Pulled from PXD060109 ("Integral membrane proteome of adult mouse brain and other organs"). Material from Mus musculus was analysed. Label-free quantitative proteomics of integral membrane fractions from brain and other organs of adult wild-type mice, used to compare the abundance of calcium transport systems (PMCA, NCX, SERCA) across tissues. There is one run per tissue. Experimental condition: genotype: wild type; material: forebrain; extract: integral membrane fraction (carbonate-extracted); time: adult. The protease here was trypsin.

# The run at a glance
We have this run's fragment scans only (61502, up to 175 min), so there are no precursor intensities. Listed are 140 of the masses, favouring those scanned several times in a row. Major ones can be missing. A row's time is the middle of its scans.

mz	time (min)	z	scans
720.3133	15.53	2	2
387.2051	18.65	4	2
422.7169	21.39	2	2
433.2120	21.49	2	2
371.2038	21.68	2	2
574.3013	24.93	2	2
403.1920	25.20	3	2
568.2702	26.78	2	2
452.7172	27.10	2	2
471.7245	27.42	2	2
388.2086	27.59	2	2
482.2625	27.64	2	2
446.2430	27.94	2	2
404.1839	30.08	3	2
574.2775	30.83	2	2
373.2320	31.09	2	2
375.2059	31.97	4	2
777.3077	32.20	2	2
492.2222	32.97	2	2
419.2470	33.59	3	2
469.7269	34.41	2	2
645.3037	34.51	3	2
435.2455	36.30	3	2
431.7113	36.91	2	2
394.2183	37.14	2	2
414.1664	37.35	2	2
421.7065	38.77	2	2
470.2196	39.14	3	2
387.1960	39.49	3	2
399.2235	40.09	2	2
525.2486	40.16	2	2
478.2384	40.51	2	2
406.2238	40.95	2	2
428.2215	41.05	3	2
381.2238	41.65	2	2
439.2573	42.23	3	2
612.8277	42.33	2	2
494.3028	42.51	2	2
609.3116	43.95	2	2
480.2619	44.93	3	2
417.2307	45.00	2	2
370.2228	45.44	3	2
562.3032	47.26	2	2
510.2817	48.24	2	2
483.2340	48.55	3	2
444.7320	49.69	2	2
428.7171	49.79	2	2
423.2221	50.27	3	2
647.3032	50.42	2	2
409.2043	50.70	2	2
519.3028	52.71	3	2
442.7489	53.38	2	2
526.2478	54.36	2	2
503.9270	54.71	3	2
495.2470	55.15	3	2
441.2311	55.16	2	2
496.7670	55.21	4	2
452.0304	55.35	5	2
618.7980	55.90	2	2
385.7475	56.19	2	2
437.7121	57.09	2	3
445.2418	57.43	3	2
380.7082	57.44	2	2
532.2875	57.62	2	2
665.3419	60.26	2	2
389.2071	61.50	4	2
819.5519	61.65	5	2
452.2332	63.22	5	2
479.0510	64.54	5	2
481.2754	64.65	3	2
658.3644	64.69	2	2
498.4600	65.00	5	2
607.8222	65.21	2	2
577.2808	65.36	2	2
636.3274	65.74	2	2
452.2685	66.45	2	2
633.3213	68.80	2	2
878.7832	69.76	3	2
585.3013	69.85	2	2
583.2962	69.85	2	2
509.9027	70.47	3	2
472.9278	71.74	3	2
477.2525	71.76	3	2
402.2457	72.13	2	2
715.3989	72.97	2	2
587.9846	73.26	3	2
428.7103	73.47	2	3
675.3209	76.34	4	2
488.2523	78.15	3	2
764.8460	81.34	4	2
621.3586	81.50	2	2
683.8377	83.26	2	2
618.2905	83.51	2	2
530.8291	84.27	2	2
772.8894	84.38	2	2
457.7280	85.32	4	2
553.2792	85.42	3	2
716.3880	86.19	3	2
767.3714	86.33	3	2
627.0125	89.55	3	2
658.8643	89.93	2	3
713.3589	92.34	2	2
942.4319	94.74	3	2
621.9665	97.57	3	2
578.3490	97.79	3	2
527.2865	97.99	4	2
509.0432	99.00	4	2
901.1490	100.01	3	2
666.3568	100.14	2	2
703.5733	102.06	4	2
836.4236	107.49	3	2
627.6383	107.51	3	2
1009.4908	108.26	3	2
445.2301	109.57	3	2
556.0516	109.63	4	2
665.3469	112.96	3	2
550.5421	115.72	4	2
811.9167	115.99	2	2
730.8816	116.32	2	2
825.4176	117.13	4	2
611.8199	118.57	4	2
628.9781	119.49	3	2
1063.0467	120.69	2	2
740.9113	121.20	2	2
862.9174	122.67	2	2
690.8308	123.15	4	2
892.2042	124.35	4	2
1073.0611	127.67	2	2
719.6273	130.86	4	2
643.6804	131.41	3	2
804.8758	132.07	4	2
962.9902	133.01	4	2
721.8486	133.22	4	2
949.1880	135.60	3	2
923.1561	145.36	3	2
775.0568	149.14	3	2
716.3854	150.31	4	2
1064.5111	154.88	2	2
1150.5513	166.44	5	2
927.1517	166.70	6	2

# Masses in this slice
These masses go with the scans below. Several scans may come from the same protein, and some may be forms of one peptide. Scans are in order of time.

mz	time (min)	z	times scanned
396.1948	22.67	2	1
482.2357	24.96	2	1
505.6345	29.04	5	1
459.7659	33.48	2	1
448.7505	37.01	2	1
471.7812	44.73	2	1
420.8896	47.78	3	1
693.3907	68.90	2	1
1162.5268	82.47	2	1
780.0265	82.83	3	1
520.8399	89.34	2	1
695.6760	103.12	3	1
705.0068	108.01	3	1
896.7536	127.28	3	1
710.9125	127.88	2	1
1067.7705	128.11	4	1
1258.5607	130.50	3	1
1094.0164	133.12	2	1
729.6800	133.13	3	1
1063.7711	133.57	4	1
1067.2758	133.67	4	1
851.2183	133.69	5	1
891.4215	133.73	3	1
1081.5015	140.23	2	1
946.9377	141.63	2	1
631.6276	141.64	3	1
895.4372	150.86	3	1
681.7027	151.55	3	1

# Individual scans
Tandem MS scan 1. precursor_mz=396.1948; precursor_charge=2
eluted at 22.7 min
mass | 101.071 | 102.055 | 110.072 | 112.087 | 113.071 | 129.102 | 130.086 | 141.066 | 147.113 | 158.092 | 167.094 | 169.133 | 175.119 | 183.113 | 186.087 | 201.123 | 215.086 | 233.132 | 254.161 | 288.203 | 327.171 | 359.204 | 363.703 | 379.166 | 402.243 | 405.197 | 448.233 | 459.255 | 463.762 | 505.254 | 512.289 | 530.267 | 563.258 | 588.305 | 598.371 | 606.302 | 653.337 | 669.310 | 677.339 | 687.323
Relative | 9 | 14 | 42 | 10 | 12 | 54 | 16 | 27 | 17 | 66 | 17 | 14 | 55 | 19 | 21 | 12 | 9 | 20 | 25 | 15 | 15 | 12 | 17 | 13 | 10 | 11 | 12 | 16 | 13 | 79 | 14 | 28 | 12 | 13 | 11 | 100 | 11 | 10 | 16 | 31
Marked peaks:
175.12: y1
288.20: y2
448.23: y3
505.25: y4
606.30: y5
677.34: y6
186.09: b2
158.09: a2
112.09: imm. R-NH3
Sequence: NATGC[Carbamidomethyl]LR
Probability: 0.99
Other possibilities: -
Source protein: Catenin delta-2 (Ctnnd2, O35927) (or a close relative)

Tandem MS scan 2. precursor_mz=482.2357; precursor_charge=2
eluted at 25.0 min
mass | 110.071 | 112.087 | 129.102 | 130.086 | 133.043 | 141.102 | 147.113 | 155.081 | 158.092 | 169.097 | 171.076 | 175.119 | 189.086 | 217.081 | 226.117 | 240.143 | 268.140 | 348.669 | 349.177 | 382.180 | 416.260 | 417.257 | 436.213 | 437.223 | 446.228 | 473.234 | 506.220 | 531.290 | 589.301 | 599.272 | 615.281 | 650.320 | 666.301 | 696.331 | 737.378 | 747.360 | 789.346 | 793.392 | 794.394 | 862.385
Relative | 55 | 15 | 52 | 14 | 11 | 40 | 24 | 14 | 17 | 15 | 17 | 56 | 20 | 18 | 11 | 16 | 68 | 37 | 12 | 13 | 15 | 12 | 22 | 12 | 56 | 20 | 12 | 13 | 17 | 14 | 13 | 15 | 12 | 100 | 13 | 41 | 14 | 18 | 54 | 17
Marked peaks:
175.12: y1
349.18: y3
436.21: y4
599.27: y5
696.33: y6
348.67: y6²⁺
268.14: b2
615.28: b5
789.35: b7
158.09: y1-NH3
240.14: a2
473.23: precursor-H2O²⁺
112.09: imm. R-NH3
Sequence: [Gln->pyro-Glu]-QRPYSSSR
Probability: 0.99
Other possibilities: -
Source protein: Catenin delta-2 (Ctnnd2, O35927)

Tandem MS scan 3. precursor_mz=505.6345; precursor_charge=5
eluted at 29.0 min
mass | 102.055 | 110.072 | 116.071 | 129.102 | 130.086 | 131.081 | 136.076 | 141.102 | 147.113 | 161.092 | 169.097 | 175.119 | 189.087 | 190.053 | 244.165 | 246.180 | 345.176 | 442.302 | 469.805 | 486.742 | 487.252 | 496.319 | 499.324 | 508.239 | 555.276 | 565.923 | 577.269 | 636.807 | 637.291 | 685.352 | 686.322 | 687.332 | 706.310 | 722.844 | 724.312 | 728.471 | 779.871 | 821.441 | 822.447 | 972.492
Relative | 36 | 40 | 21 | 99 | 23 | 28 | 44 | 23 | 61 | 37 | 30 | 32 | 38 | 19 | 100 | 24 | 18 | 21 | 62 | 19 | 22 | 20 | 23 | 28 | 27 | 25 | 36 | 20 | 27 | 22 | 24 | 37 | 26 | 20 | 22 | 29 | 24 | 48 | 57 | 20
Marked peaks:
175.12: y1
686.32: y6
972.49: y9
486.74: y9²⁺
555.28: y10²⁺
636.81: y11²⁺
687.33: y12²⁺
722.84: y13²⁺
779.87: y14²⁺
577.27: y16³⁺
345.18: b3
508.24: b4
724.31: b6
706.31: b6-H2O
102.06: imm. E
110.07: imm. H
136.08: imm. Y
Sequence: KTDYESAGNNATYHGTKGEHTSR
Probability: 0.99
Other possibilities: -
Source protein: Catenin delta-2 (Ctnnd2, O35927)

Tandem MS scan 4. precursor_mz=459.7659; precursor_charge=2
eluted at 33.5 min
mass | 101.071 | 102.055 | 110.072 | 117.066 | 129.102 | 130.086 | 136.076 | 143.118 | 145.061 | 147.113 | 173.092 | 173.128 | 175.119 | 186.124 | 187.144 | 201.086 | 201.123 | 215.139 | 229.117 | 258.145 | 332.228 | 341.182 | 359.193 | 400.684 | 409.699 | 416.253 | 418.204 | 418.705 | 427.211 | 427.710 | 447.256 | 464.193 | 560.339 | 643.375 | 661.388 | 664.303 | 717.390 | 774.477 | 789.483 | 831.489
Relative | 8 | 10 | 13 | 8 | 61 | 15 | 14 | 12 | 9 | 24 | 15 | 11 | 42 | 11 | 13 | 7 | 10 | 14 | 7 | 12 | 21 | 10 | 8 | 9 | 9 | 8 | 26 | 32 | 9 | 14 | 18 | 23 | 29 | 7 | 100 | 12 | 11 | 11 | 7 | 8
Marked peaks:
147.11: y1
332.23: y3
447.26: y4
560.34: y5
661.39: y6
774.48: y7
831.49: y8
416.25: y8²⁺
145.06: b2
258.15: b3
359.19: b4
129.10: y1-H2O
130.09: y1-NH3
643.38: y6-H2O
341.18: b4-H2O
117.07: a2
186.12: internal GK
187.14: internal IT-CO
201.12: internal LD-CO
215.14: internal IT
229.12: internal LD
Sequence: SGITLDGKK
Probability: 0.99
Other possibilities: -
Source protein: Monofunctional C1-tetrahydrofolate synthase, mitochondrial (Mthfd1l, Q3V3R1)

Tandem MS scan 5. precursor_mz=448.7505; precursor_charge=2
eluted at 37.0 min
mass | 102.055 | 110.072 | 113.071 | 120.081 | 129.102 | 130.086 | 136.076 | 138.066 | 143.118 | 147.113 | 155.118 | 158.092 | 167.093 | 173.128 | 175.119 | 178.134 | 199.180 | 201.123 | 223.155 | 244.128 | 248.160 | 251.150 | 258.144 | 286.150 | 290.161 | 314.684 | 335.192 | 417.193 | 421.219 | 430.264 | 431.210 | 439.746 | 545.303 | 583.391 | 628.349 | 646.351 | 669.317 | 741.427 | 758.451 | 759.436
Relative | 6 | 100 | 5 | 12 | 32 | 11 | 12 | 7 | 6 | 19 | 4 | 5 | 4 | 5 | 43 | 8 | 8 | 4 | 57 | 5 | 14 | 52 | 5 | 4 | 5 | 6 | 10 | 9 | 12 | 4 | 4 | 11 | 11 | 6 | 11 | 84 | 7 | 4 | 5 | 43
Marked peaks:
175.12: y1
545.30: y5
646.35: y6
759.44: y7
251.15: b2
158.09: y1-NH3
741.43: y7-H2O
223.16: a2
439.75: precursor-H2O²⁺
244.13: internal TAA
110.07: imm. H
Sequence: HLTAALDR
Probability: 0.99
Other possibilities: -
Source protein: Tetratricopeptide repeat protein 7B (Ttc7b, E9Q6P5)

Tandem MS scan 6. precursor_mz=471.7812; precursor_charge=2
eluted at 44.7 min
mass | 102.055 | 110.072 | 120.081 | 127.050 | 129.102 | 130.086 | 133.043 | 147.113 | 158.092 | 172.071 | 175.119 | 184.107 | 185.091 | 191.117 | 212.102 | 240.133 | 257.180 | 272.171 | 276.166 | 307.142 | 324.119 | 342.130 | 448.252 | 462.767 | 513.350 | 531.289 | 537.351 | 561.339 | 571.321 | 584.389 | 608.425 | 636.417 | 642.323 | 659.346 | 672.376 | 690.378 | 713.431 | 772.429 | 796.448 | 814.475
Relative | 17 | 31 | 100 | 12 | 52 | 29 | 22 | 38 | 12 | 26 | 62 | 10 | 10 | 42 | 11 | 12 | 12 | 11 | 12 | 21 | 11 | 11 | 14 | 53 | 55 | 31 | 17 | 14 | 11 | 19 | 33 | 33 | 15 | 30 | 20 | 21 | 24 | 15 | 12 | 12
Marked peaks:
147.11: y1
307.14: y2
537.35: b5
636.42: b6
796.45: b7
129.10: y1-H2O
130.09: y1-NH3
672.38: y6-NH3
608.43: a6
133.04: imm. C(cam)
Sequence: RPLLGVC[Carbamidomethyl]K
Probability: 0.90
Other possibilities: -
Source protein: BCAS3 microtubule associated cell migration factor (Bcas3, Q8CCN5)

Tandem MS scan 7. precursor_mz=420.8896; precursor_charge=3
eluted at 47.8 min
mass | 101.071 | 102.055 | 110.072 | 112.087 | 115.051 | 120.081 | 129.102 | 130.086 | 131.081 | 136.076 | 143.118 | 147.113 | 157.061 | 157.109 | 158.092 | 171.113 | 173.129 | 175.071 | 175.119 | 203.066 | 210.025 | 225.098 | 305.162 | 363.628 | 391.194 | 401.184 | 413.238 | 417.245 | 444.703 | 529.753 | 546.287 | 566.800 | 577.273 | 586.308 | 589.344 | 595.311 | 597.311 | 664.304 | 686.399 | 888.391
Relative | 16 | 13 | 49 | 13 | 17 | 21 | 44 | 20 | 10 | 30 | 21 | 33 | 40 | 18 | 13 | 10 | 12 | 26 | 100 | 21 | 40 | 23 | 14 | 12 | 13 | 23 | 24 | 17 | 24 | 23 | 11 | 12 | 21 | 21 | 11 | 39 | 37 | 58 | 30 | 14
Marked peaks:
175.12: y1
417.25: y3
546.29: y4
566.80: y9²⁺
595.31: y10²⁺
157.11: y1-H2O
158.09: y1-NH3
586.31: y10-H2O²⁺
101.07: a2
102.06: imm. E
112.09: imm. R-NH3
Sequence: AGSRLETEIER
Probability: 0.99
Other possibilities: -
Source protein: Tetratricopeptide repeat protein 7B (Ttc7b, E9Q6P5)

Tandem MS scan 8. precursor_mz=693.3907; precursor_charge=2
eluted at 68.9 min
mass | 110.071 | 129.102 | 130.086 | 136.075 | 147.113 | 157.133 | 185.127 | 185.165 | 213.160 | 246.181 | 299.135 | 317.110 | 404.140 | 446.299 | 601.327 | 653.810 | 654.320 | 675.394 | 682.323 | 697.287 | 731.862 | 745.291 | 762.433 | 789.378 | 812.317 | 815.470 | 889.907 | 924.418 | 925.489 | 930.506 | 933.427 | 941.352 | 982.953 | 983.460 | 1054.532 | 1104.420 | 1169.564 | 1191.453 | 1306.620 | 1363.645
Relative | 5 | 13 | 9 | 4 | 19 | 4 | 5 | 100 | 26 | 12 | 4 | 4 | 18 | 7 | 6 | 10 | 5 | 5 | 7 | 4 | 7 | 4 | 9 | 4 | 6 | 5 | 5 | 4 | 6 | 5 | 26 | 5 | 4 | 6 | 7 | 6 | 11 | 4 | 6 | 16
Marked peaks:
147.11: y1
815.47: y7
930.51: y8
601.33: y11²⁺
185.13: b2
129.10: y1-H2O
130.09: y1-NH3
157.13: a2
Sequence: LATGLDGVRIENK
Probability: 0.90
Other possibilities: -
Source protein: Opioid binding protein/cell adhesion molecule-like (Opcml, G5E8G3)
Likely also present: IVSSNDVGHDEYSTQSLVK/3 at m/z 693.34, with b2 213.16, y2 246.18, y4 446.30, y7 762.43, y8 925.49, y9 1054.53, y10 1169.56, y11 1306.62, y12 1363.65

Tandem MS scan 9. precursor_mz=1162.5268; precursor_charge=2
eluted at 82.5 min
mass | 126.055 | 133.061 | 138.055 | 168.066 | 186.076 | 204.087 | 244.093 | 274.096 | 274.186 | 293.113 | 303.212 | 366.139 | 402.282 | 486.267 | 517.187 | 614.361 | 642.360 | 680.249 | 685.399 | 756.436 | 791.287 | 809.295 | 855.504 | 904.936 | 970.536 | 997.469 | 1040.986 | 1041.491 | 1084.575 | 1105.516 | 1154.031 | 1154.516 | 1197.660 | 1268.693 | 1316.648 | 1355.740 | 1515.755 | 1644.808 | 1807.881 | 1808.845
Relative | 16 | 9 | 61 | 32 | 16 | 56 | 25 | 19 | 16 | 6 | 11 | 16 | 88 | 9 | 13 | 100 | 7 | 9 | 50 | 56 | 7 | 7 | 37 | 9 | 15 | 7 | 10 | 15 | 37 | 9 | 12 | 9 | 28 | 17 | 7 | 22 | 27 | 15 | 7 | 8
Marked peaks:
303.21: y2
402.28: y3
614.36: y5
685.40: y6
756.44: y7
855.50: y8
970.54: y9
1084.58: y10
1197.66: y11
1268.69: y12
1355.74: y13
1515.76: y14
1644.81: y15
1807.88: y16
997.47: y18²⁺
1040.99: y19²⁺
244.09: b2
517.19: b5
680.25: b6
809.30: b7
791.29: b7-H2O
293.11: internal EY
1041.49: y19²⁺ 13C
Sequence: DQSGEYEC[Carbamidomethyl]SALNDVAAPDVRK
Probability: 0.99
Other possibilities: -
Source protein: Opioid binding protein/cell adhesion molecule-like (Opcml, G5E8G3)

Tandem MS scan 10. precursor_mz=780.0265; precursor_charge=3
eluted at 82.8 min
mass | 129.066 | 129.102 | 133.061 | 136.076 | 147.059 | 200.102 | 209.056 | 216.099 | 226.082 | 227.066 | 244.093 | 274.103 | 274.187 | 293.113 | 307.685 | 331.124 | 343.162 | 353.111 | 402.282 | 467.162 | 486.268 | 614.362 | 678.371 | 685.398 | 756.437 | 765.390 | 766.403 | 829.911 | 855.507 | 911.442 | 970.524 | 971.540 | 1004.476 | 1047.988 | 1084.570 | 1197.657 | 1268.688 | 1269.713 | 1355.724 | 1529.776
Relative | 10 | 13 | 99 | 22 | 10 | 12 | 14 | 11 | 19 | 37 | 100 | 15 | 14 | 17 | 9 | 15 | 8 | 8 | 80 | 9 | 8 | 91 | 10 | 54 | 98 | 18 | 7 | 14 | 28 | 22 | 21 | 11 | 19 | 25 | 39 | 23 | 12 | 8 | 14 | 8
Against scan 9, the neutral mass is about 14.02 Da heavier. The peaks in common include scan 9's y6, y7, y8, y9, y10, y11, y12 and y13. Moved by the same mass, divided by the ion's charge: scan 9's y14 to 1529.78, y18²⁺ to 1004.48, y19²⁺ to 1047.99.
Marked peaks:
402.28: y3
614.36: y5
307.69: y5²⁺
685.40: y6
756.44: y7
855.51: y8
970.52: y9
1084.57: y10
1197.66: y11
1268.69: y12
1355.72: y13
678.37: y13²⁺
1529.78: y14
765.39: y14²⁺
829.91: y15²⁺
911.44: y16²⁺
1004.48: y18²⁺
1047.99: y19²⁺
244.09: b2
331.12: b3
129.10: y1-H2O
226.08: b2-H2O
227.07: b2-NH3
216.10: a2
274.10: internal SGE
293.11: internal EY
343.16: internal LND
467.16: internal YEC[Propionamide]
136.08: imm. Y
Sequence: DQSGEYEC[Propionamide]SALNDVAAPDVRK
Probability: 0.90
Other possibilities: -
Source protein: Opioid binding protein/cell adhesion molecule-like (Opcml, G5E8G3)

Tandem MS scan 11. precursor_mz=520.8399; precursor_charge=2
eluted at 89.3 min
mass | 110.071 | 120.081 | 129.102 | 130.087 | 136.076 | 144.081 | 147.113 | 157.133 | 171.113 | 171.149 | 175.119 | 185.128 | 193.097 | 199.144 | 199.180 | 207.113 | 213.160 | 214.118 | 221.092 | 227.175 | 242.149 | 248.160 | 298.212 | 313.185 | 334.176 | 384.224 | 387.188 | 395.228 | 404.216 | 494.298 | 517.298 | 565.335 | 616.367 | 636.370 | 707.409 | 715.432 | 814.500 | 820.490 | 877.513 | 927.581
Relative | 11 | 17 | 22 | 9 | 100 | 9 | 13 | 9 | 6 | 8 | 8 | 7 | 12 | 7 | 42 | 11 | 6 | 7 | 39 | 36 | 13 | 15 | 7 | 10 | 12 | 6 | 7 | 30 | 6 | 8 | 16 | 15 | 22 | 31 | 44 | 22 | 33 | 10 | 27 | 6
Marked peaks:
147.11: y1
404.22: y3
517.30: y4
616.37: y5
715.43: y6
814.50: y7
927.58: y8
227.18: b2
129.10: y1-H2O
130.09: y1-NH3
387.19: y3-NH3
199.18: a2
298.21: internal VVV
Sequence: ILVVVLQEK
Probability: 0.99
Other possibilities: -
Source protein: BCAS3 microtubule associated cell migration factor (Bcas3, Q8CCN5)

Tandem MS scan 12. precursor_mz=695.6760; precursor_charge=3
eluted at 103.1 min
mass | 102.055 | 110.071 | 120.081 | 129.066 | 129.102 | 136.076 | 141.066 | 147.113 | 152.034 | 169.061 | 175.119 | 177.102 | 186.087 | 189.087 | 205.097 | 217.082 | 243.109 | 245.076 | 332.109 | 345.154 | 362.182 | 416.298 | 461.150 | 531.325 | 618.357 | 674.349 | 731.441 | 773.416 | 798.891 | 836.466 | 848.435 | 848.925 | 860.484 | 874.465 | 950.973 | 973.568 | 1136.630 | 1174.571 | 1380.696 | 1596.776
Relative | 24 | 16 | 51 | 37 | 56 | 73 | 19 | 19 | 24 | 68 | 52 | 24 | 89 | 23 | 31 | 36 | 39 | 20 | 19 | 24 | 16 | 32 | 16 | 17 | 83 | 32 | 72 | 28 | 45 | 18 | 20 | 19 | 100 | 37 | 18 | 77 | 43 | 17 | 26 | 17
Marked peaks:
175.12: y1
416.30: y3
531.33: y4
618.36: y5
731.44: y6
860.48: y7
973.57: y8
1136.63: y9
1380.70: y11
1596.78: y13
798.89: y13²⁺
186.09: b2
243.11: b3
169.06: b2-NH3
177.10: internal GF-CO
189.09: internal SE-CO
205.10: internal GF
217.08: internal SE
245.08: internal ED
332.11: internal SED
461.15: internal SEDE
102.06: imm. E
120.08: imm. F
136.08: imm. Y
Sequence: GQGFVSEDEYLEISDIKR
Probability: 0.99
Other possibilities: -
Source protein: Opioid binding protein/cell adhesion molecule-like (Opcml, G5E8G3)

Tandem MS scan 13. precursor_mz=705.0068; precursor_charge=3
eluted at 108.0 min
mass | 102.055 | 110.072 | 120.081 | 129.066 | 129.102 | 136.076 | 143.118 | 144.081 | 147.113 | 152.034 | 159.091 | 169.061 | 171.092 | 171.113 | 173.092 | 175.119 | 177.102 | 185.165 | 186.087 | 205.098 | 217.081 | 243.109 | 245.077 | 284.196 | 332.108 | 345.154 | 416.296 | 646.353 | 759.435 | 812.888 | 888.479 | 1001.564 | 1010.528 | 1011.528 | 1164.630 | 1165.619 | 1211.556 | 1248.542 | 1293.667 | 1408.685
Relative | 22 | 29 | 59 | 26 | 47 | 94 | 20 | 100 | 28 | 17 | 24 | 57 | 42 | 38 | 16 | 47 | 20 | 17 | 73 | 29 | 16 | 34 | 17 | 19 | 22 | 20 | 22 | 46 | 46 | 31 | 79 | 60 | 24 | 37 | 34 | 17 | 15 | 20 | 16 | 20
Relative to scan 12, this peptide measures about 27.99 Da heavier. The peaks in common include scan 12's b2, b3, y1 and y3. Moved by the same mass: that scan's y5 to 646.35, y6 to 759.44, y7 to 888.48, y8 to 1001.56, y9 to 1164.63.
Marked peaks:
175.12: y1
416.30: y3
646.35: y5
759.44: y6
888.48: y7
1001.56: y8
1164.63: y9
1293.67: y10
1408.69: y11
812.89: y13²⁺
186.09: b2
243.11: b3
169.06: b2-NH3
177.10: internal GF-CO
205.10: internal GF
217.08: internal SE
245.08: internal ED
332.11: internal SED
102.06: imm. E
120.08: imm. F
136.08: imm. Y
Sequence: GQGFVSEDEYLEIS[Formyl]DIKR
Probability: 0.85
Other possibilities: -
Source protein: Opioid binding protein/cell adhesion molecule-like (Opcml, G5E8G3)

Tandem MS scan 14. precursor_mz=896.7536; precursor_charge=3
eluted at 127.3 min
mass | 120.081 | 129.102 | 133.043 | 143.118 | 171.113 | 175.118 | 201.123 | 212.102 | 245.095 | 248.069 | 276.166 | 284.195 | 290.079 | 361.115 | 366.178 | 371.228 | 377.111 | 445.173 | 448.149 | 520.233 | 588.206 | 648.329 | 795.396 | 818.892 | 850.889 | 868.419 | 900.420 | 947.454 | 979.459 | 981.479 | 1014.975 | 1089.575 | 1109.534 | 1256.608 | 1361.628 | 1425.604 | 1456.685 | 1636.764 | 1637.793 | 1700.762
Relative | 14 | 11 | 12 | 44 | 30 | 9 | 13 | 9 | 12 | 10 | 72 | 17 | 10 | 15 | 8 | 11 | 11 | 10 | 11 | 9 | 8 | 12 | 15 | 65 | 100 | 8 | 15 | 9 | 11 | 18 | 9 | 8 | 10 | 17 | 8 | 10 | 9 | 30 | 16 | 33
Marked peaks:
175.12: y1
276.17: y2
520.23: y4
648.33: y5
795.40: y6
981.48: y7
1109.53: y8
1256.61: y9
1456.69: y11
1700.76: y13
850.89: y13²⁺
900.42: y14²⁺
979.46: y16²⁺
1014.98: y17²⁺
171.11: b2
284.20: b3
371.23: b4
1636.76: y13-CH4SO
818.89: y13-CH4SO²⁺
868.42: y14-CH4SO²⁺
947.45: y16-CH4SO²⁺
143.12: a2
201.12: internal LS
245.10: internal PM[Oxidation]
248.07: internal SC[Carbamidomethyl]
290.08: internal C[Carbamidomethyl]E
361.12: internal C[Carbamidomethyl]EA
377.11: internal SC[Carbamidomethyl]E
445.17: internal PM[Oxidation]AE
448.15: internal SC[Carbamidomethyl]EA
120.08: imm. F
133.04: imm. C(cam)
Sequence: GILSC[Carbamidomethyl]EASAVPM[Oxidation]AEFQWFKEDTR
Probability: 0.99
Other possibilities: -
Source protein: Opioid binding protein/cell adhesion molecule-like (Opcml, G5E8G3)

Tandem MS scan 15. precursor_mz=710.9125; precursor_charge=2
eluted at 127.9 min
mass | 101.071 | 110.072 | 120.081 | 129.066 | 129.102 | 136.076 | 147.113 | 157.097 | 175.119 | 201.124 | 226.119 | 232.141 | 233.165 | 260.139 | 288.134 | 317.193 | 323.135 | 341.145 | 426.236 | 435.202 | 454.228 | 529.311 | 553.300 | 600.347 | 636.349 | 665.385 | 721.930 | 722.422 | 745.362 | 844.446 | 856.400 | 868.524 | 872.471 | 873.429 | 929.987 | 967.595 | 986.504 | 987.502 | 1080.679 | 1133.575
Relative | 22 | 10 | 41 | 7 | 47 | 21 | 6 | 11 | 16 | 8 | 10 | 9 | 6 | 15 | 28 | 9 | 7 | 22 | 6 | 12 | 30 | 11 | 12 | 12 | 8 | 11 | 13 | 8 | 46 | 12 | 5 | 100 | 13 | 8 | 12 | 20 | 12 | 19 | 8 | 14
Marked peaks:
175.12: y1
317.19: y3
868.52: y8
967.60: y9
1080.68: y10
341.15: b3
454.23: b4
553.30: b5
323.14: b3-H2O
426.24: a4
101.07: imm. Q
Sequence: DPQLVPILIDAAR
Probability: 0.90
Other possibilities: -
Source protein: Sterol-4-alpha-carboxylate 3-dehydrogenase, decarboxylating (Nsdhl, Q9R1J0)
Likely also present: TWFLQPFGPDGR/2 at m/z 710.85, with y2 232.14, b2 288.13, b3 435.20, y7 745.36, y9 986.50, y10 1133.58

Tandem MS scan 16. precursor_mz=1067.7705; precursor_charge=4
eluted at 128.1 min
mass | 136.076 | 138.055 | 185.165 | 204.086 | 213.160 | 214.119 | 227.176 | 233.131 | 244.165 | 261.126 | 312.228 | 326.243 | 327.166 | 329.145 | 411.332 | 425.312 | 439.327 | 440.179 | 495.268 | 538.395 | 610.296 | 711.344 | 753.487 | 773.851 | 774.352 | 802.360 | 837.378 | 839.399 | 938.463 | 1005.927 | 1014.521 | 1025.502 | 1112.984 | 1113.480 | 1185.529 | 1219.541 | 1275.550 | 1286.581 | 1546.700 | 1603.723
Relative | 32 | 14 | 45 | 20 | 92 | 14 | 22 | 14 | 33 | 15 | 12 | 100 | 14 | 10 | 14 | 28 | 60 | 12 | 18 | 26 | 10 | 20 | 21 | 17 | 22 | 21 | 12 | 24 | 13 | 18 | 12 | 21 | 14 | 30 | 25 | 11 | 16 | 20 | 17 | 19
Marked peaks:
244.17: y2
495.27: y4
610.30: y5
711.34: y6
839.40: y7
938.46: y8
1025.50: y9
1185.53: y10
1286.58: y11
1546.70: y13
773.85: y13²⁺
1603.72: y14
802.36: y14²⁺
1005.93: y17²⁺
1112.98: y19²⁺
1219.54: y21²⁺
213.16: b2
326.24: b3
439.33: b4
538.40: b5
753.49: b7
185.17: a2
411.33: a4
214.12: internal VN
227.18: internal II
233.13: internal IM[Oxidation]-CO
261.13: internal IM[Oxidation]
327.17: internal PTQ
329.15: internal NVD
136.08: imm. Y
774.35: y13²⁺ 13C
1113.48: y19²⁺ 13C
Sequence: VIILVNTPTQYSIM[Oxidation]IQNVDVYDEGPYTC[Carbamidomethyl]SVQTDNHPK
Probability: 0.99
Other possibilities: -
Source protein: Opioid binding protein/cell adhesion molecule-like (Opcml, G5E8G3)

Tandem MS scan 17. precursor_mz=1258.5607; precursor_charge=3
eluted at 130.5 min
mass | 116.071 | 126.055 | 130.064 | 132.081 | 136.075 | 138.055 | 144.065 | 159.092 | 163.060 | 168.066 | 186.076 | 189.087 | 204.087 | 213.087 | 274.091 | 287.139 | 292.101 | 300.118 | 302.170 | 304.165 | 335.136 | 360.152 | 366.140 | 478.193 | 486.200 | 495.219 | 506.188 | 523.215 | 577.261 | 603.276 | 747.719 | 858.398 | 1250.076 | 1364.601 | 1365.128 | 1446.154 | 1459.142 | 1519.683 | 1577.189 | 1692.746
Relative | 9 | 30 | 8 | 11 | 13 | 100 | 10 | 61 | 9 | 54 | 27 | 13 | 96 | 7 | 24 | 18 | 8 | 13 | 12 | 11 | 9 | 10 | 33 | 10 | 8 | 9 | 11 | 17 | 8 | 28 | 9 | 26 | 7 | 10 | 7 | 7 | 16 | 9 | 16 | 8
Marked peaks:
304.17: y2
603.28: y5
858.40: y8
189.09: b2
360.15: b4
523.22: b5
506.19: b5-NH3
1577.19: b28-H2O²⁺
495.22: a5
300.12: internal SPD
335.14: internal GNY
486.20: internal PDSW
136.08: imm. Y
159.09: imm. W
Sequence: STGNYVDFYSAARPYSELNYETSHYPASPDSWV
Probability: 0.60
Other possibilities: -
Source protein: Catenin delta-2 (Ctnnd2, O35927), if the peptide is right

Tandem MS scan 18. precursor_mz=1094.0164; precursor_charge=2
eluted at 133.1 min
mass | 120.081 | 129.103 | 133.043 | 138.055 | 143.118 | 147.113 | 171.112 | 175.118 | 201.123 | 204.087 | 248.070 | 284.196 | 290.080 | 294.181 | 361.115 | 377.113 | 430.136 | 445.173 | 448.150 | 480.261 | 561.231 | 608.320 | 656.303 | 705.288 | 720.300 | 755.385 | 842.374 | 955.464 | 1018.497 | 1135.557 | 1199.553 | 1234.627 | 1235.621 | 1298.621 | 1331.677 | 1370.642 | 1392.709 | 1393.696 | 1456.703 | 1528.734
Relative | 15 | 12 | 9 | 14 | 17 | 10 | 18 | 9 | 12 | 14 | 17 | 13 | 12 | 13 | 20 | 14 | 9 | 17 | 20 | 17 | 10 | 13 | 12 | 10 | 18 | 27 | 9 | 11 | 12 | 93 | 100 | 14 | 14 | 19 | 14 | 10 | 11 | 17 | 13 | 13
Compared with scan 14, the neutral mass is about 501.22 Da lighter. Shared peaks include that scan's b2 and b3. Moved by the same mass: that scan's y5 to 147.11 (y1 here), y6 to 294.18 (y2 here), y7 to 480.26 (y3 here), y8 to 608.32 (y4 here), y9 to 755.39 (y5 here).
Marked peaks:
147.11: y1
294.18: y2
480.26: y3
608.32: y4
755.39: y5
955.46: y7
1199.55: y9
1298.62: y10
1456.70: y12
171.11: b2
284.20: b3
129.10: y1-H2O
1135.56: y9-CH4SO
1234.63: y10-CH4SO
143.12: a2
361.12: internal C[Carbamidomethyl]EA
377.11: internal SC[Carbamidomethyl]E
445.17: internal PM[Oxidation]AE
448.15: internal SC[Carbamidomethyl]EA
720.30: internal PM[Oxidation]AEFQ
120.08: imm. F
133.04: imm. C(cam)
1235.62: y10-CH4SO 13C
Sequence: GILSC[Carbamidomethyl]EASAVPM[Oxidation]AEFQWFK
Probability: 0.99
Other possibilities: -
Source protein: Opioid binding protein/cell adhesion molecule-like (Opcml, G5E8G3)

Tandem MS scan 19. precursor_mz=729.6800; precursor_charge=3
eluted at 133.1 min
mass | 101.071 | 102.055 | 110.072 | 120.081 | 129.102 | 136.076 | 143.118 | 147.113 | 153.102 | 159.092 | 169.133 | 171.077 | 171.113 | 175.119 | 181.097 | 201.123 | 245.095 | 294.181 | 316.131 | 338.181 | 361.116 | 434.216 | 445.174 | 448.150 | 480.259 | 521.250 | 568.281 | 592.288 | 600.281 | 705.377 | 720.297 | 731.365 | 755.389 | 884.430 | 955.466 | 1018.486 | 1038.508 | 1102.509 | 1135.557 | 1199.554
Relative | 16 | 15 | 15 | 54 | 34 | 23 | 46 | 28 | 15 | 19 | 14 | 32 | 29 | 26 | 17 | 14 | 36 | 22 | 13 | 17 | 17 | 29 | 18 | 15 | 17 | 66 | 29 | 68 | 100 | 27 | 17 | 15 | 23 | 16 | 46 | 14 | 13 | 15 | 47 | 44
The same neutral mass as scan 18, at another charge and at about the same time. Recurring here: scan 18's b2, y1, y2, y3, y5, y7 and y9.
Marked peaks:
147.11: y1
294.18: y2
480.26: y3
755.39: y5
884.43: y6
955.47: y7
1102.51: y8
1199.55: y9
600.28: y9²⁺
171.11: b2
129.10: y1-H2O
1038.51: y8-CH4SO
1135.56: y9-CH4SO
568.28: y9-CH4SO²⁺
153.10: b2-H2O
143.12: a2
201.12: internal LS
245.10: internal PM[Oxidation]
316.13: internal PM[Oxidation]A
361.12: internal C[Carbamidomethyl]EA
445.17: internal PM[Oxidation]AE
448.15: internal SC[Carbamidomethyl]EA
720.30: internal PM[Oxidation]AEFQ
101.07: imm. Q
102.06: imm. E
120.08: imm. F
159.09: imm. W
Sequence: GILSC[Carbamidomethyl]EASAVPM[Oxidation]AEFQWFK
Probability: 0.99
Other possibilities: -
Source protein: Opioid binding protein/cell adhesion molecule-like (Opcml, G5E8G3)

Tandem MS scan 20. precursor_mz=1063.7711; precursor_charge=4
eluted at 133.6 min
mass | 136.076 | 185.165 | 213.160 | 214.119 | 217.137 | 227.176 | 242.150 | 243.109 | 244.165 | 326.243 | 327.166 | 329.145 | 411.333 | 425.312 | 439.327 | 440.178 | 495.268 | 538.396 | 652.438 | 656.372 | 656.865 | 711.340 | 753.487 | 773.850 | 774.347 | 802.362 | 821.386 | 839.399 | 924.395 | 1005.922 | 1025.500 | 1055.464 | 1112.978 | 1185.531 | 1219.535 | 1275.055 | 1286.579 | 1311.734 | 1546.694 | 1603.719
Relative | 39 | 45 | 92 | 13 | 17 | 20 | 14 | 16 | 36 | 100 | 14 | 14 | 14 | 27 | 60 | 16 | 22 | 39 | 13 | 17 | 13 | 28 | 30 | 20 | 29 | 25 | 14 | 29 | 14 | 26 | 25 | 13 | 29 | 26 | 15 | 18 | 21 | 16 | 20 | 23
Against scan 16, this peptide measures about 16.00 Da lighter. Recurring here: scan 16's y11, y13, y13²⁺, y14, y14²⁺, y17²⁺, y19²⁺ and y21²⁺.
Marked peaks:
244.17: y2
495.27: y4
711.34: y6
839.40: y7
1025.50: y9
1185.53: y10
1286.58: y11
1546.69: y13
773.85: y13²⁺
1603.72: y14
802.36: y14²⁺
924.40: y16²⁺
1005.92: y17²⁺
1055.46: y18²⁺
1112.98: y19²⁺
1219.54: y21²⁺
213.16: b2
326.24: b3
439.33: b4
538.40: b5
652.44: b6
753.49: b7
821.39: y7-H2O
1275.06: y22-NH3²⁺
1311.73: b12-H2O
185.17: a2
411.33: a4
214.12: internal VN
227.18: internal II
242.15: internal IQ
243.11: internal QN
327.17: internal PTQ
329.15: internal NVD
136.08: imm. Y
774.35: y13²⁺ 13C
Sequence: VIILVNTPTQYSIMIQNVDVYDEGPYTC[Carbamidomethyl]SVQTDNHPK
Probability: 0.99
Other possibilities: -
Source protein: Opioid binding protein/cell adhesion molecule-like (Opcml, G5E8G3)

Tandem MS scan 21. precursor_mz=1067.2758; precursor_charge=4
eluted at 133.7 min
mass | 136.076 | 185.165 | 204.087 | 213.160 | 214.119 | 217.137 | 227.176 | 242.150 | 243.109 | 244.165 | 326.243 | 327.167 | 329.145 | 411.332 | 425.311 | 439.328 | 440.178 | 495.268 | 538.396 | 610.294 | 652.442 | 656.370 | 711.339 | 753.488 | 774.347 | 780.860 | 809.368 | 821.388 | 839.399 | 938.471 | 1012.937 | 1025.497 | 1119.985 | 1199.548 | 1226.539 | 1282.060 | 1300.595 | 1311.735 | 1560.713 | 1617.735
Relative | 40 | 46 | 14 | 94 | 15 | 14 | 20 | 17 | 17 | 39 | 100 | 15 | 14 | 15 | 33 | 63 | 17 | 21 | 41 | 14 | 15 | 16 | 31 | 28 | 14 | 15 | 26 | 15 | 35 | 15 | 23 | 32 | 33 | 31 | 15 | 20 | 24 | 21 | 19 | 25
Against scan 20, the neutral mass is about 14.02 Da heavier. Recurring here: scan 20's b5, b6, b7, y2, y4, y6, y7 and y9. Shifted by that mass, divided by the ion's charge: scan 20's y10 to 1199.55, y11 to 1300.60, y13 to 1560.71, y13²⁺ to 780.86, y14 to 1617.74.
Marked peaks:
244.17: y2
495.27: y4
610.29: y5
711.34: y6
839.40: y7
938.47: y8
1025.50: y9
1199.55: y10
1300.60: y11
1560.71: y13
780.86: y13²⁺
1617.74: y14
809.37: y14²⁺
1012.94: y17²⁺
1119.99: y19²⁺
1226.54: y21²⁺
213.16: b2
326.24: b3
439.33: b4
538.40: b5
652.44: b6
753.49: b7
821.39: y7-H2O
1282.06: y22-NH3²⁺
1311.74: b12-H2O
185.17: a2
411.33: a4
214.12: internal VN
227.18: internal II
242.15: internal IQ
243.11: internal QN
327.17: internal PTQ
329.15: internal NVD
136.08: imm. Y
Sequence: VIILVNTPTQYSIMIQNVDVYDEGPYTC[Propionamide]SVQTDNHPK
Probability: 0.90
Other possibilities: -
Source protein: Opioid binding protein/cell adhesion molecule-like (Opcml, G5E8G3)

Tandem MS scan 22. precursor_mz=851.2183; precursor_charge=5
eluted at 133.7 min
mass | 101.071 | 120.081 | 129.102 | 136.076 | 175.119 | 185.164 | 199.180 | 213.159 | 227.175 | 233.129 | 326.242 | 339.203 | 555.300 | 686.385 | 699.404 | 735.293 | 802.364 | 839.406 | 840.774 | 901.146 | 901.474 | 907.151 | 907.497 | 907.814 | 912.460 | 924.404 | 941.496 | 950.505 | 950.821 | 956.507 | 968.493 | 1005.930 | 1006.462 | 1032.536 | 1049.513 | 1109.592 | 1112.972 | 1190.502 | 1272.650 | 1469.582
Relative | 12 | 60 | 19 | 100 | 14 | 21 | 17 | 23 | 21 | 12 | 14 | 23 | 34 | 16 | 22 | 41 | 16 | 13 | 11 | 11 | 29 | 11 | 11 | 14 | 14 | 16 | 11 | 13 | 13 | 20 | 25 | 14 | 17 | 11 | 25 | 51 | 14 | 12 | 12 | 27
The same neutral mass as scan 20, at another charge and at about the same time. Shared peaks include that scan's b2, b3, y7, y14²⁺, y16²⁺, y17²⁺ and y19²⁺.
Marked peaks:
839.41: y7
802.36: y14²⁺
924.40: y16²⁺
1005.93: y17²⁺
1112.97: y19²⁺
213.16: b2
326.24: b3
129.10: y1-H2O
185.16: a2
101.07: imm. Q
136.08: imm. Y
Sequence: VIILVNTPTQYSIMIQNVDVYDEGPYTC[Carbamidomethyl]SVQTDNHPK
Probability: 0.60
Other possibilities: -
Source protein: Opioid binding protein/cell adhesion molecule-like (Opcml, G5E8G3), if the peptide is right

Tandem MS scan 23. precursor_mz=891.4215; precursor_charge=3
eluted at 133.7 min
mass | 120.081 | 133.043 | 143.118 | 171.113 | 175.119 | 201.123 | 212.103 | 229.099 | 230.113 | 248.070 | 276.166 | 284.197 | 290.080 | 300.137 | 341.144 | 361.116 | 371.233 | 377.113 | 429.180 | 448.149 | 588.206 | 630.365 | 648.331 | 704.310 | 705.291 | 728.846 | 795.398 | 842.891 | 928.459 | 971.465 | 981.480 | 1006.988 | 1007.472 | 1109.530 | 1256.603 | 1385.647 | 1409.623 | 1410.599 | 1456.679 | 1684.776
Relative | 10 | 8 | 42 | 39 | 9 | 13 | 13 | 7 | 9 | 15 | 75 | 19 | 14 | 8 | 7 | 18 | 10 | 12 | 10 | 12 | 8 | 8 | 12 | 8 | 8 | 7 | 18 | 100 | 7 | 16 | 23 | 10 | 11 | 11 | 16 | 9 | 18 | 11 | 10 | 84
Compared with scan 14, the neutral mass is about 16.00 Da lighter. The peaks in common include that scan's y1, y2, y5, y6, y7, y8, y9 and y11. Shifted by that mass, divided by the ion's charge: that scan's y13 to 1684.78, y13²⁺ to 842.89, y16²⁺ to 971.47, y17²⁺ to 1006.99.
Marked peaks:
175.12: y1
276.17: y2
648.33: y5
795.40: y6
981.48: y7
1109.53: y8
1256.60: y9
1385.65: y10
1456.68: y11
728.85: y11²⁺
1684.78: y13
842.89: y13²⁺
971.47: y16²⁺
1006.99: y17²⁺
171.11: b2
284.20: b3
371.23: b4
143.12: a2
201.12: internal LS
212.10: internal ASA-H2O
229.10: internal PM
230.11: internal ASA
248.07: internal SC[Carbamidomethyl]
290.08: internal C[Carbamidomethyl]E
300.14: internal PMA
361.12: internal C[Carbamidomethyl]EA
377.11: internal SC[Carbamidomethyl]E
429.18: internal PMAE
448.15: internal SC[Carbamidomethyl]EA
704.31: internal PMAEFQ
120.08: imm. F
133.04: imm. C(cam)
Sequence: GILSC[Carbamidomethyl]EASAVPMAEFQWFKEDTR
Probability: 0.99
Other possibilities: -
Source protein: Opioid binding protein/cell adhesion molecule-like (Opcml, G5E8G3)

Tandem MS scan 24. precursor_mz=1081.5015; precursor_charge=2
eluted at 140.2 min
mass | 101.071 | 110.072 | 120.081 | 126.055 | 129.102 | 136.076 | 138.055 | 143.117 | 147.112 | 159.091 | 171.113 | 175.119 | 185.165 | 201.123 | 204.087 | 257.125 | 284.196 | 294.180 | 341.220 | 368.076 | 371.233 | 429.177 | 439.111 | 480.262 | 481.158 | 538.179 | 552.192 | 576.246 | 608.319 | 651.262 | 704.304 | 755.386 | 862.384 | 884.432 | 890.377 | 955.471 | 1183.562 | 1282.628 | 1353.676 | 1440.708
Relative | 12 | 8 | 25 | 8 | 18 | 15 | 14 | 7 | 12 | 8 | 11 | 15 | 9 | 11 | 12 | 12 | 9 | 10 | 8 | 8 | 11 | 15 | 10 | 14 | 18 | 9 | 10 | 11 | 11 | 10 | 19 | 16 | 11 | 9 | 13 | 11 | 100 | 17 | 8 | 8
Relative to scan 19, the neutral mass is about 25.03 Da lighter. Recurring here: scan 19's b2, y1, y2, y3, y5, y6 and y7.
Marked peaks:
147.11: y1
294.18: y2
480.26: y3
608.32: y4
755.39: y5
884.43: y6
955.47: y7
1183.56: y9
1282.63: y10
1353.68: y11
1440.71: y12
171.11: b2
284.20: b3
371.23: b4
651.26: b6
129.10: y1-H2O
704.30: b7-H2O
143.12: a2
201.12: internal LS
368.08: internal SC[Trioxidation]E
429.18: internal PMAE
439.11: internal SC[Trioxidation]EA
481.16: internal LSC[Trioxidation]E
576.25: internal PMAEF
101.07: imm. Q
120.08: imm. F
159.09: imm. W
Sequence: GILSC[Trioxidation]EASAVPMAEFQWFK
Probability: 0.85
Other possibilities: -
Source protein: Opioid binding protein/cell adhesion molecule-like (Opcml, G5E8G3)

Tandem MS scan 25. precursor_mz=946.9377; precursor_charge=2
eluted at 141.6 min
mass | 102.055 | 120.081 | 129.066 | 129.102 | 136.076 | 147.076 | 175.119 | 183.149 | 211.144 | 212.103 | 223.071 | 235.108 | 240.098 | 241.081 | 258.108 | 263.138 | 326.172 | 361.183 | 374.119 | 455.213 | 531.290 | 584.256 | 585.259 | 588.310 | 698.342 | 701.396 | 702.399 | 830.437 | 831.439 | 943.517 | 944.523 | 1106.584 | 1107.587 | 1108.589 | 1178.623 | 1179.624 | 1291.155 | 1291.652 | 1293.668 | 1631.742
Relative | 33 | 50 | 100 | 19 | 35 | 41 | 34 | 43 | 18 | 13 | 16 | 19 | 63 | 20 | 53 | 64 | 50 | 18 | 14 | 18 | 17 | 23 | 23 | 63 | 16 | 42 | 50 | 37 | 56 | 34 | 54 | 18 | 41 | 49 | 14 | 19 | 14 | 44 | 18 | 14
Marked peaks:
263.14: y2
235.11: a2
102.06: imm. E
120.08: imm. F
136.08: imm. Y
Sequence: DFSSVFQYLREEEPF
Probability: 0.60
Other possibilities: -
Source protein: 3-hydroxyisobutyrate dehydrogenase, mitochondrial (Hibadh, Q99L13), if the peptide is right

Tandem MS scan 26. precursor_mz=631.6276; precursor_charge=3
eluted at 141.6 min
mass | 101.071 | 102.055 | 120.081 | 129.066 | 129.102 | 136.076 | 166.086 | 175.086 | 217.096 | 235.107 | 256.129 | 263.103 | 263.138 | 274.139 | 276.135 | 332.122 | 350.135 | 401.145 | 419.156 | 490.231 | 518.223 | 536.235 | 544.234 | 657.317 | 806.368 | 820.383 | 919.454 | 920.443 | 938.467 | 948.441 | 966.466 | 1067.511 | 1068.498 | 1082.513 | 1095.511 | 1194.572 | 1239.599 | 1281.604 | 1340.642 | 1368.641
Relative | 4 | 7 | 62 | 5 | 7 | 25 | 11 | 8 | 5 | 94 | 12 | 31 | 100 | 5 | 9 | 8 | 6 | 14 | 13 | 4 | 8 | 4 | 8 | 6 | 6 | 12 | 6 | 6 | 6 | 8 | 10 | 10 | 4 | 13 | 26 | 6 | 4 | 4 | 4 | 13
Marked peaks:
166.09: y1
263.14: y2
806.37: y6
919.45: y7
1082.51: y8
263.10: b2
350.14: b3
536.24: b5
332.12: b3-H2O
419.16: b4-H2O
518.22: b5-H2O
235.11: a2
256.13: internal SSV-H2O
274.14: internal SSV
276.14: internal FQ
544.23: internal REEE
101.07: imm. Q
102.06: imm. E
120.08: imm. F
136.08: imm. Y
Sequence: DFSSVFQYLREEEPF
Probability: 0.99
Other possibilities: -
Source protein: 3-hydroxyisobutyrate dehydrogenase, mitochondrial (Hibadh, Q99L13)

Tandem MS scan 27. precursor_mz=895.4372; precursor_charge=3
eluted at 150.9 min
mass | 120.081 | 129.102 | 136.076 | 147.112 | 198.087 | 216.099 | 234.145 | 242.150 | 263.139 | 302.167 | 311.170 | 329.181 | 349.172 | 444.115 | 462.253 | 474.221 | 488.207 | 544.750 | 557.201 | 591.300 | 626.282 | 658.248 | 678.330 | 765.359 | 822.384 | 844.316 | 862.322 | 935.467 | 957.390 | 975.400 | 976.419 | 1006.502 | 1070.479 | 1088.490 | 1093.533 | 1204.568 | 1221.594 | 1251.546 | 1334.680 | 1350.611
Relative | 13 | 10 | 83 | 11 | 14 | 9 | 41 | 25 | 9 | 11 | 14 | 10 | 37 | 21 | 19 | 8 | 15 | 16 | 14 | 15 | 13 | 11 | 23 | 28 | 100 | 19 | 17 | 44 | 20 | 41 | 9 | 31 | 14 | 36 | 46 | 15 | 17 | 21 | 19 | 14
Marked peaks:
147.11: y1
234.15: y2
349.17: y3
462.25: y4
591.30: y5
678.33: y6
765.36: y7
822.38: y8
935.47: y9
1006.50: y10
1093.53: y11
1221.59: y12
1334.68: y13
862.32: b8
975.40: b9
1088.49: b10
1251.55: b11
1350.61: b12
129.10: y1-H2O
1204.57: y12-NH3
444.12: b4-H2O
557.20: b5-H2O
658.25: b6-H2O
844.32: b8-H2O
957.39: b9-H2O
1070.48: b10-H2O
198.09: internal QS-H2O
216.10: internal QS
242.15: internal IQ
263.14: internal YV
311.17: internal IQS-H2O
329.18: internal IQS
136.08: imm. Y
Sequence: EC[Carbamidomethyl]DGLTDALLYVIQSALGSSEIDSK
Probability: 0.99
Other possibilities: -
Source protein: Catenin delta-2 (Ctnnd2, O35927)

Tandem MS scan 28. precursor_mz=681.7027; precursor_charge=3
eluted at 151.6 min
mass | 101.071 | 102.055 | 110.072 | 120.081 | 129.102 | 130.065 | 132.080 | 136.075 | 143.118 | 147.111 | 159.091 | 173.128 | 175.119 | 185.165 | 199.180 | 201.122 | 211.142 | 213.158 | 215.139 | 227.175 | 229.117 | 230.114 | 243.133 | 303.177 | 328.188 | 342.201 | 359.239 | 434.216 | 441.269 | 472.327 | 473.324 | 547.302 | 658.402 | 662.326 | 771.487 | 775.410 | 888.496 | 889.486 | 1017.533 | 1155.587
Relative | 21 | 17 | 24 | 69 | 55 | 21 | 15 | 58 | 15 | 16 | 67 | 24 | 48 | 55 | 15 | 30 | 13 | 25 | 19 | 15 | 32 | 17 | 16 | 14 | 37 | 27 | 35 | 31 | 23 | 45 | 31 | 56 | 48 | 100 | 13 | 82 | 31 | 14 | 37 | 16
Marked peaks:
175.12: y1
303.18: y2
434.22: y3
547.30: y4
662.33: y5
775.41: y6
888.50: y7
1017.53: y8
213.16: b2
328.19: b3
441.27: b4
1155.59: b10
185.17: a2
199.18: internal LL-CO
201.12: internal DL-CO
215.14: internal EL-CO
227.18: internal LL
229.12: internal DL
230.11: internal TQ
243.13: internal EL
342.20: internal DLL
101.07: imm. Q
102.06: imm. E
159.09: imm. W
Sequence: LVDLLGWTQELLDLMQR
Probability: 0.99
Other possibilities: -
Source protein: NAD-dependent protein deacetylase sirtuin-3 (Sirt3, Q8R104)

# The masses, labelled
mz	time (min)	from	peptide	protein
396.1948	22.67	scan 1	NATGC[Carbamidomethyl]LR	Ctnnd2 (or a close relative)
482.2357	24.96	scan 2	[Gln->pyro-Glu]-QRPYSSSR	Ctnnd2
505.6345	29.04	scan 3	KTDYESAGNNATYHGTKGEHTSR	Ctnnd2
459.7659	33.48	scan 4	SGITLDGKK	Mthfd1l
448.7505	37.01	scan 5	HLTAALDR	Ttc7b
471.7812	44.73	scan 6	RPLLGVC[Carbamidomethyl]K	Bcas3
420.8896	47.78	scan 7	AGSRLETEIER	Ttc7b
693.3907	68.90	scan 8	LATGLDGVRIENK	Opcml
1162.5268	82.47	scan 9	DQSGEYEC[Carbamidomethyl]SALNDVAAPDVRK	Opcml
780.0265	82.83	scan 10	DQSGEYEC[Propionamide]SALNDVAAPDVRK	Opcml
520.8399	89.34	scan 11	ILVVVLQEK	Bcas3
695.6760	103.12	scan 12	GQGFVSEDEYLEISDIKR	Opcml
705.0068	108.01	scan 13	GQGFVSEDEYLEIS[Formyl]DIKR	Opcml
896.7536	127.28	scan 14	GILSC[Carbamidomethyl]EASAVPM[Oxidation]AEFQWFKEDTR	Opcml
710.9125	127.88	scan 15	DPQLVPILIDAAR	Nsdhl
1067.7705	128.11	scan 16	VIILVNTPTQYSIM[Oxidation]IQNVDVYDEGPYTC[Carbamidomethyl]SVQTDNHPK	Opcml
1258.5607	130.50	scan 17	STGNYVDFYSAARPYSELNYETSHYPASPDSWV (uncertain)	Ctnnd2, if the peptide is right
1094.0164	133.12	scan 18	GILSC[Carbamidomethyl]EASAVPM[Oxidation]AEFQWFK	Opcml
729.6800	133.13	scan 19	GILSC[Carbamidomethyl]EASAVPM[Oxidation]AEFQWFK	Opcml
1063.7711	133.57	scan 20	VIILVNTPTQYSIMIQNVDVYDEGPYTC[Carbamidomethyl]SVQTDNHPK	Opcml
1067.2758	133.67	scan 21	VIILVNTPTQYSIMIQNVDVYDEGPYTC[Propionamide]SVQTDNHPK	Opcml
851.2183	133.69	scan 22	VIILVNTPTQYSIMIQNVDVYDEGPYTC[Carbamidomethyl]SVQTDNHPK (uncertain)	Opcml, if the peptide is right
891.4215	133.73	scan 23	GILSC[Carbamidomethyl]EASAVPMAEFQWFKEDTR	Opcml
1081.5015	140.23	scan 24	GILSC[Trioxidation]EASAVPMAEFQWFK	Opcml
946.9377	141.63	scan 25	DFSSVFQYLREEEPF (uncertain)	Hibadh, if the peptide is right
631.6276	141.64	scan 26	DFSSVFQYLREEEPF	Hibadh
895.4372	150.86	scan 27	EC[Carbamidomethyl]DGLTDALLYVIQSALGSSEIDSK	Ctnnd2
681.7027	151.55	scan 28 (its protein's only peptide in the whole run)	LVDLLGWTQELLDLMQR	Sirt3 (rests on one peptide)

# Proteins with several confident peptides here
- Scans 1, 2, 3 and 27: 4 peptides of Catenin delta-2 (Ctnnd2, O35927). These scans cover residues 711-717, 732-756, 1070-1077 and 1109-1131 of its 1247 residues. 1 of the peptides could also come from a close relative. Scan 17 may belong here too.
- Scans 5 and 7: 2 peptides of Tetratricopeptide repeat protein 7B (Ttc7b, E9Q6P5). These scans cover residues 6-16 and 81-88 of its 843 residues.
- Scans 6 and 11: 2 peptides of BCAS3 microtubule associated cell migration factor (Bcas3, Q8CCN5). These scans cover residues 146-153 and 196-204 of its 928 residues.
- Scans 8, 9, 10, 12, 13, 14, 16, 18, 19, 20, 21, 23 and 24: 6 peptides of Opioid binding protein/cell adhesion molecule-like (Opcml, G5E8G3). These scans cover residues 88-124, 177-215 and 240-275 of its 345 residues. Scan 22 may belong here too.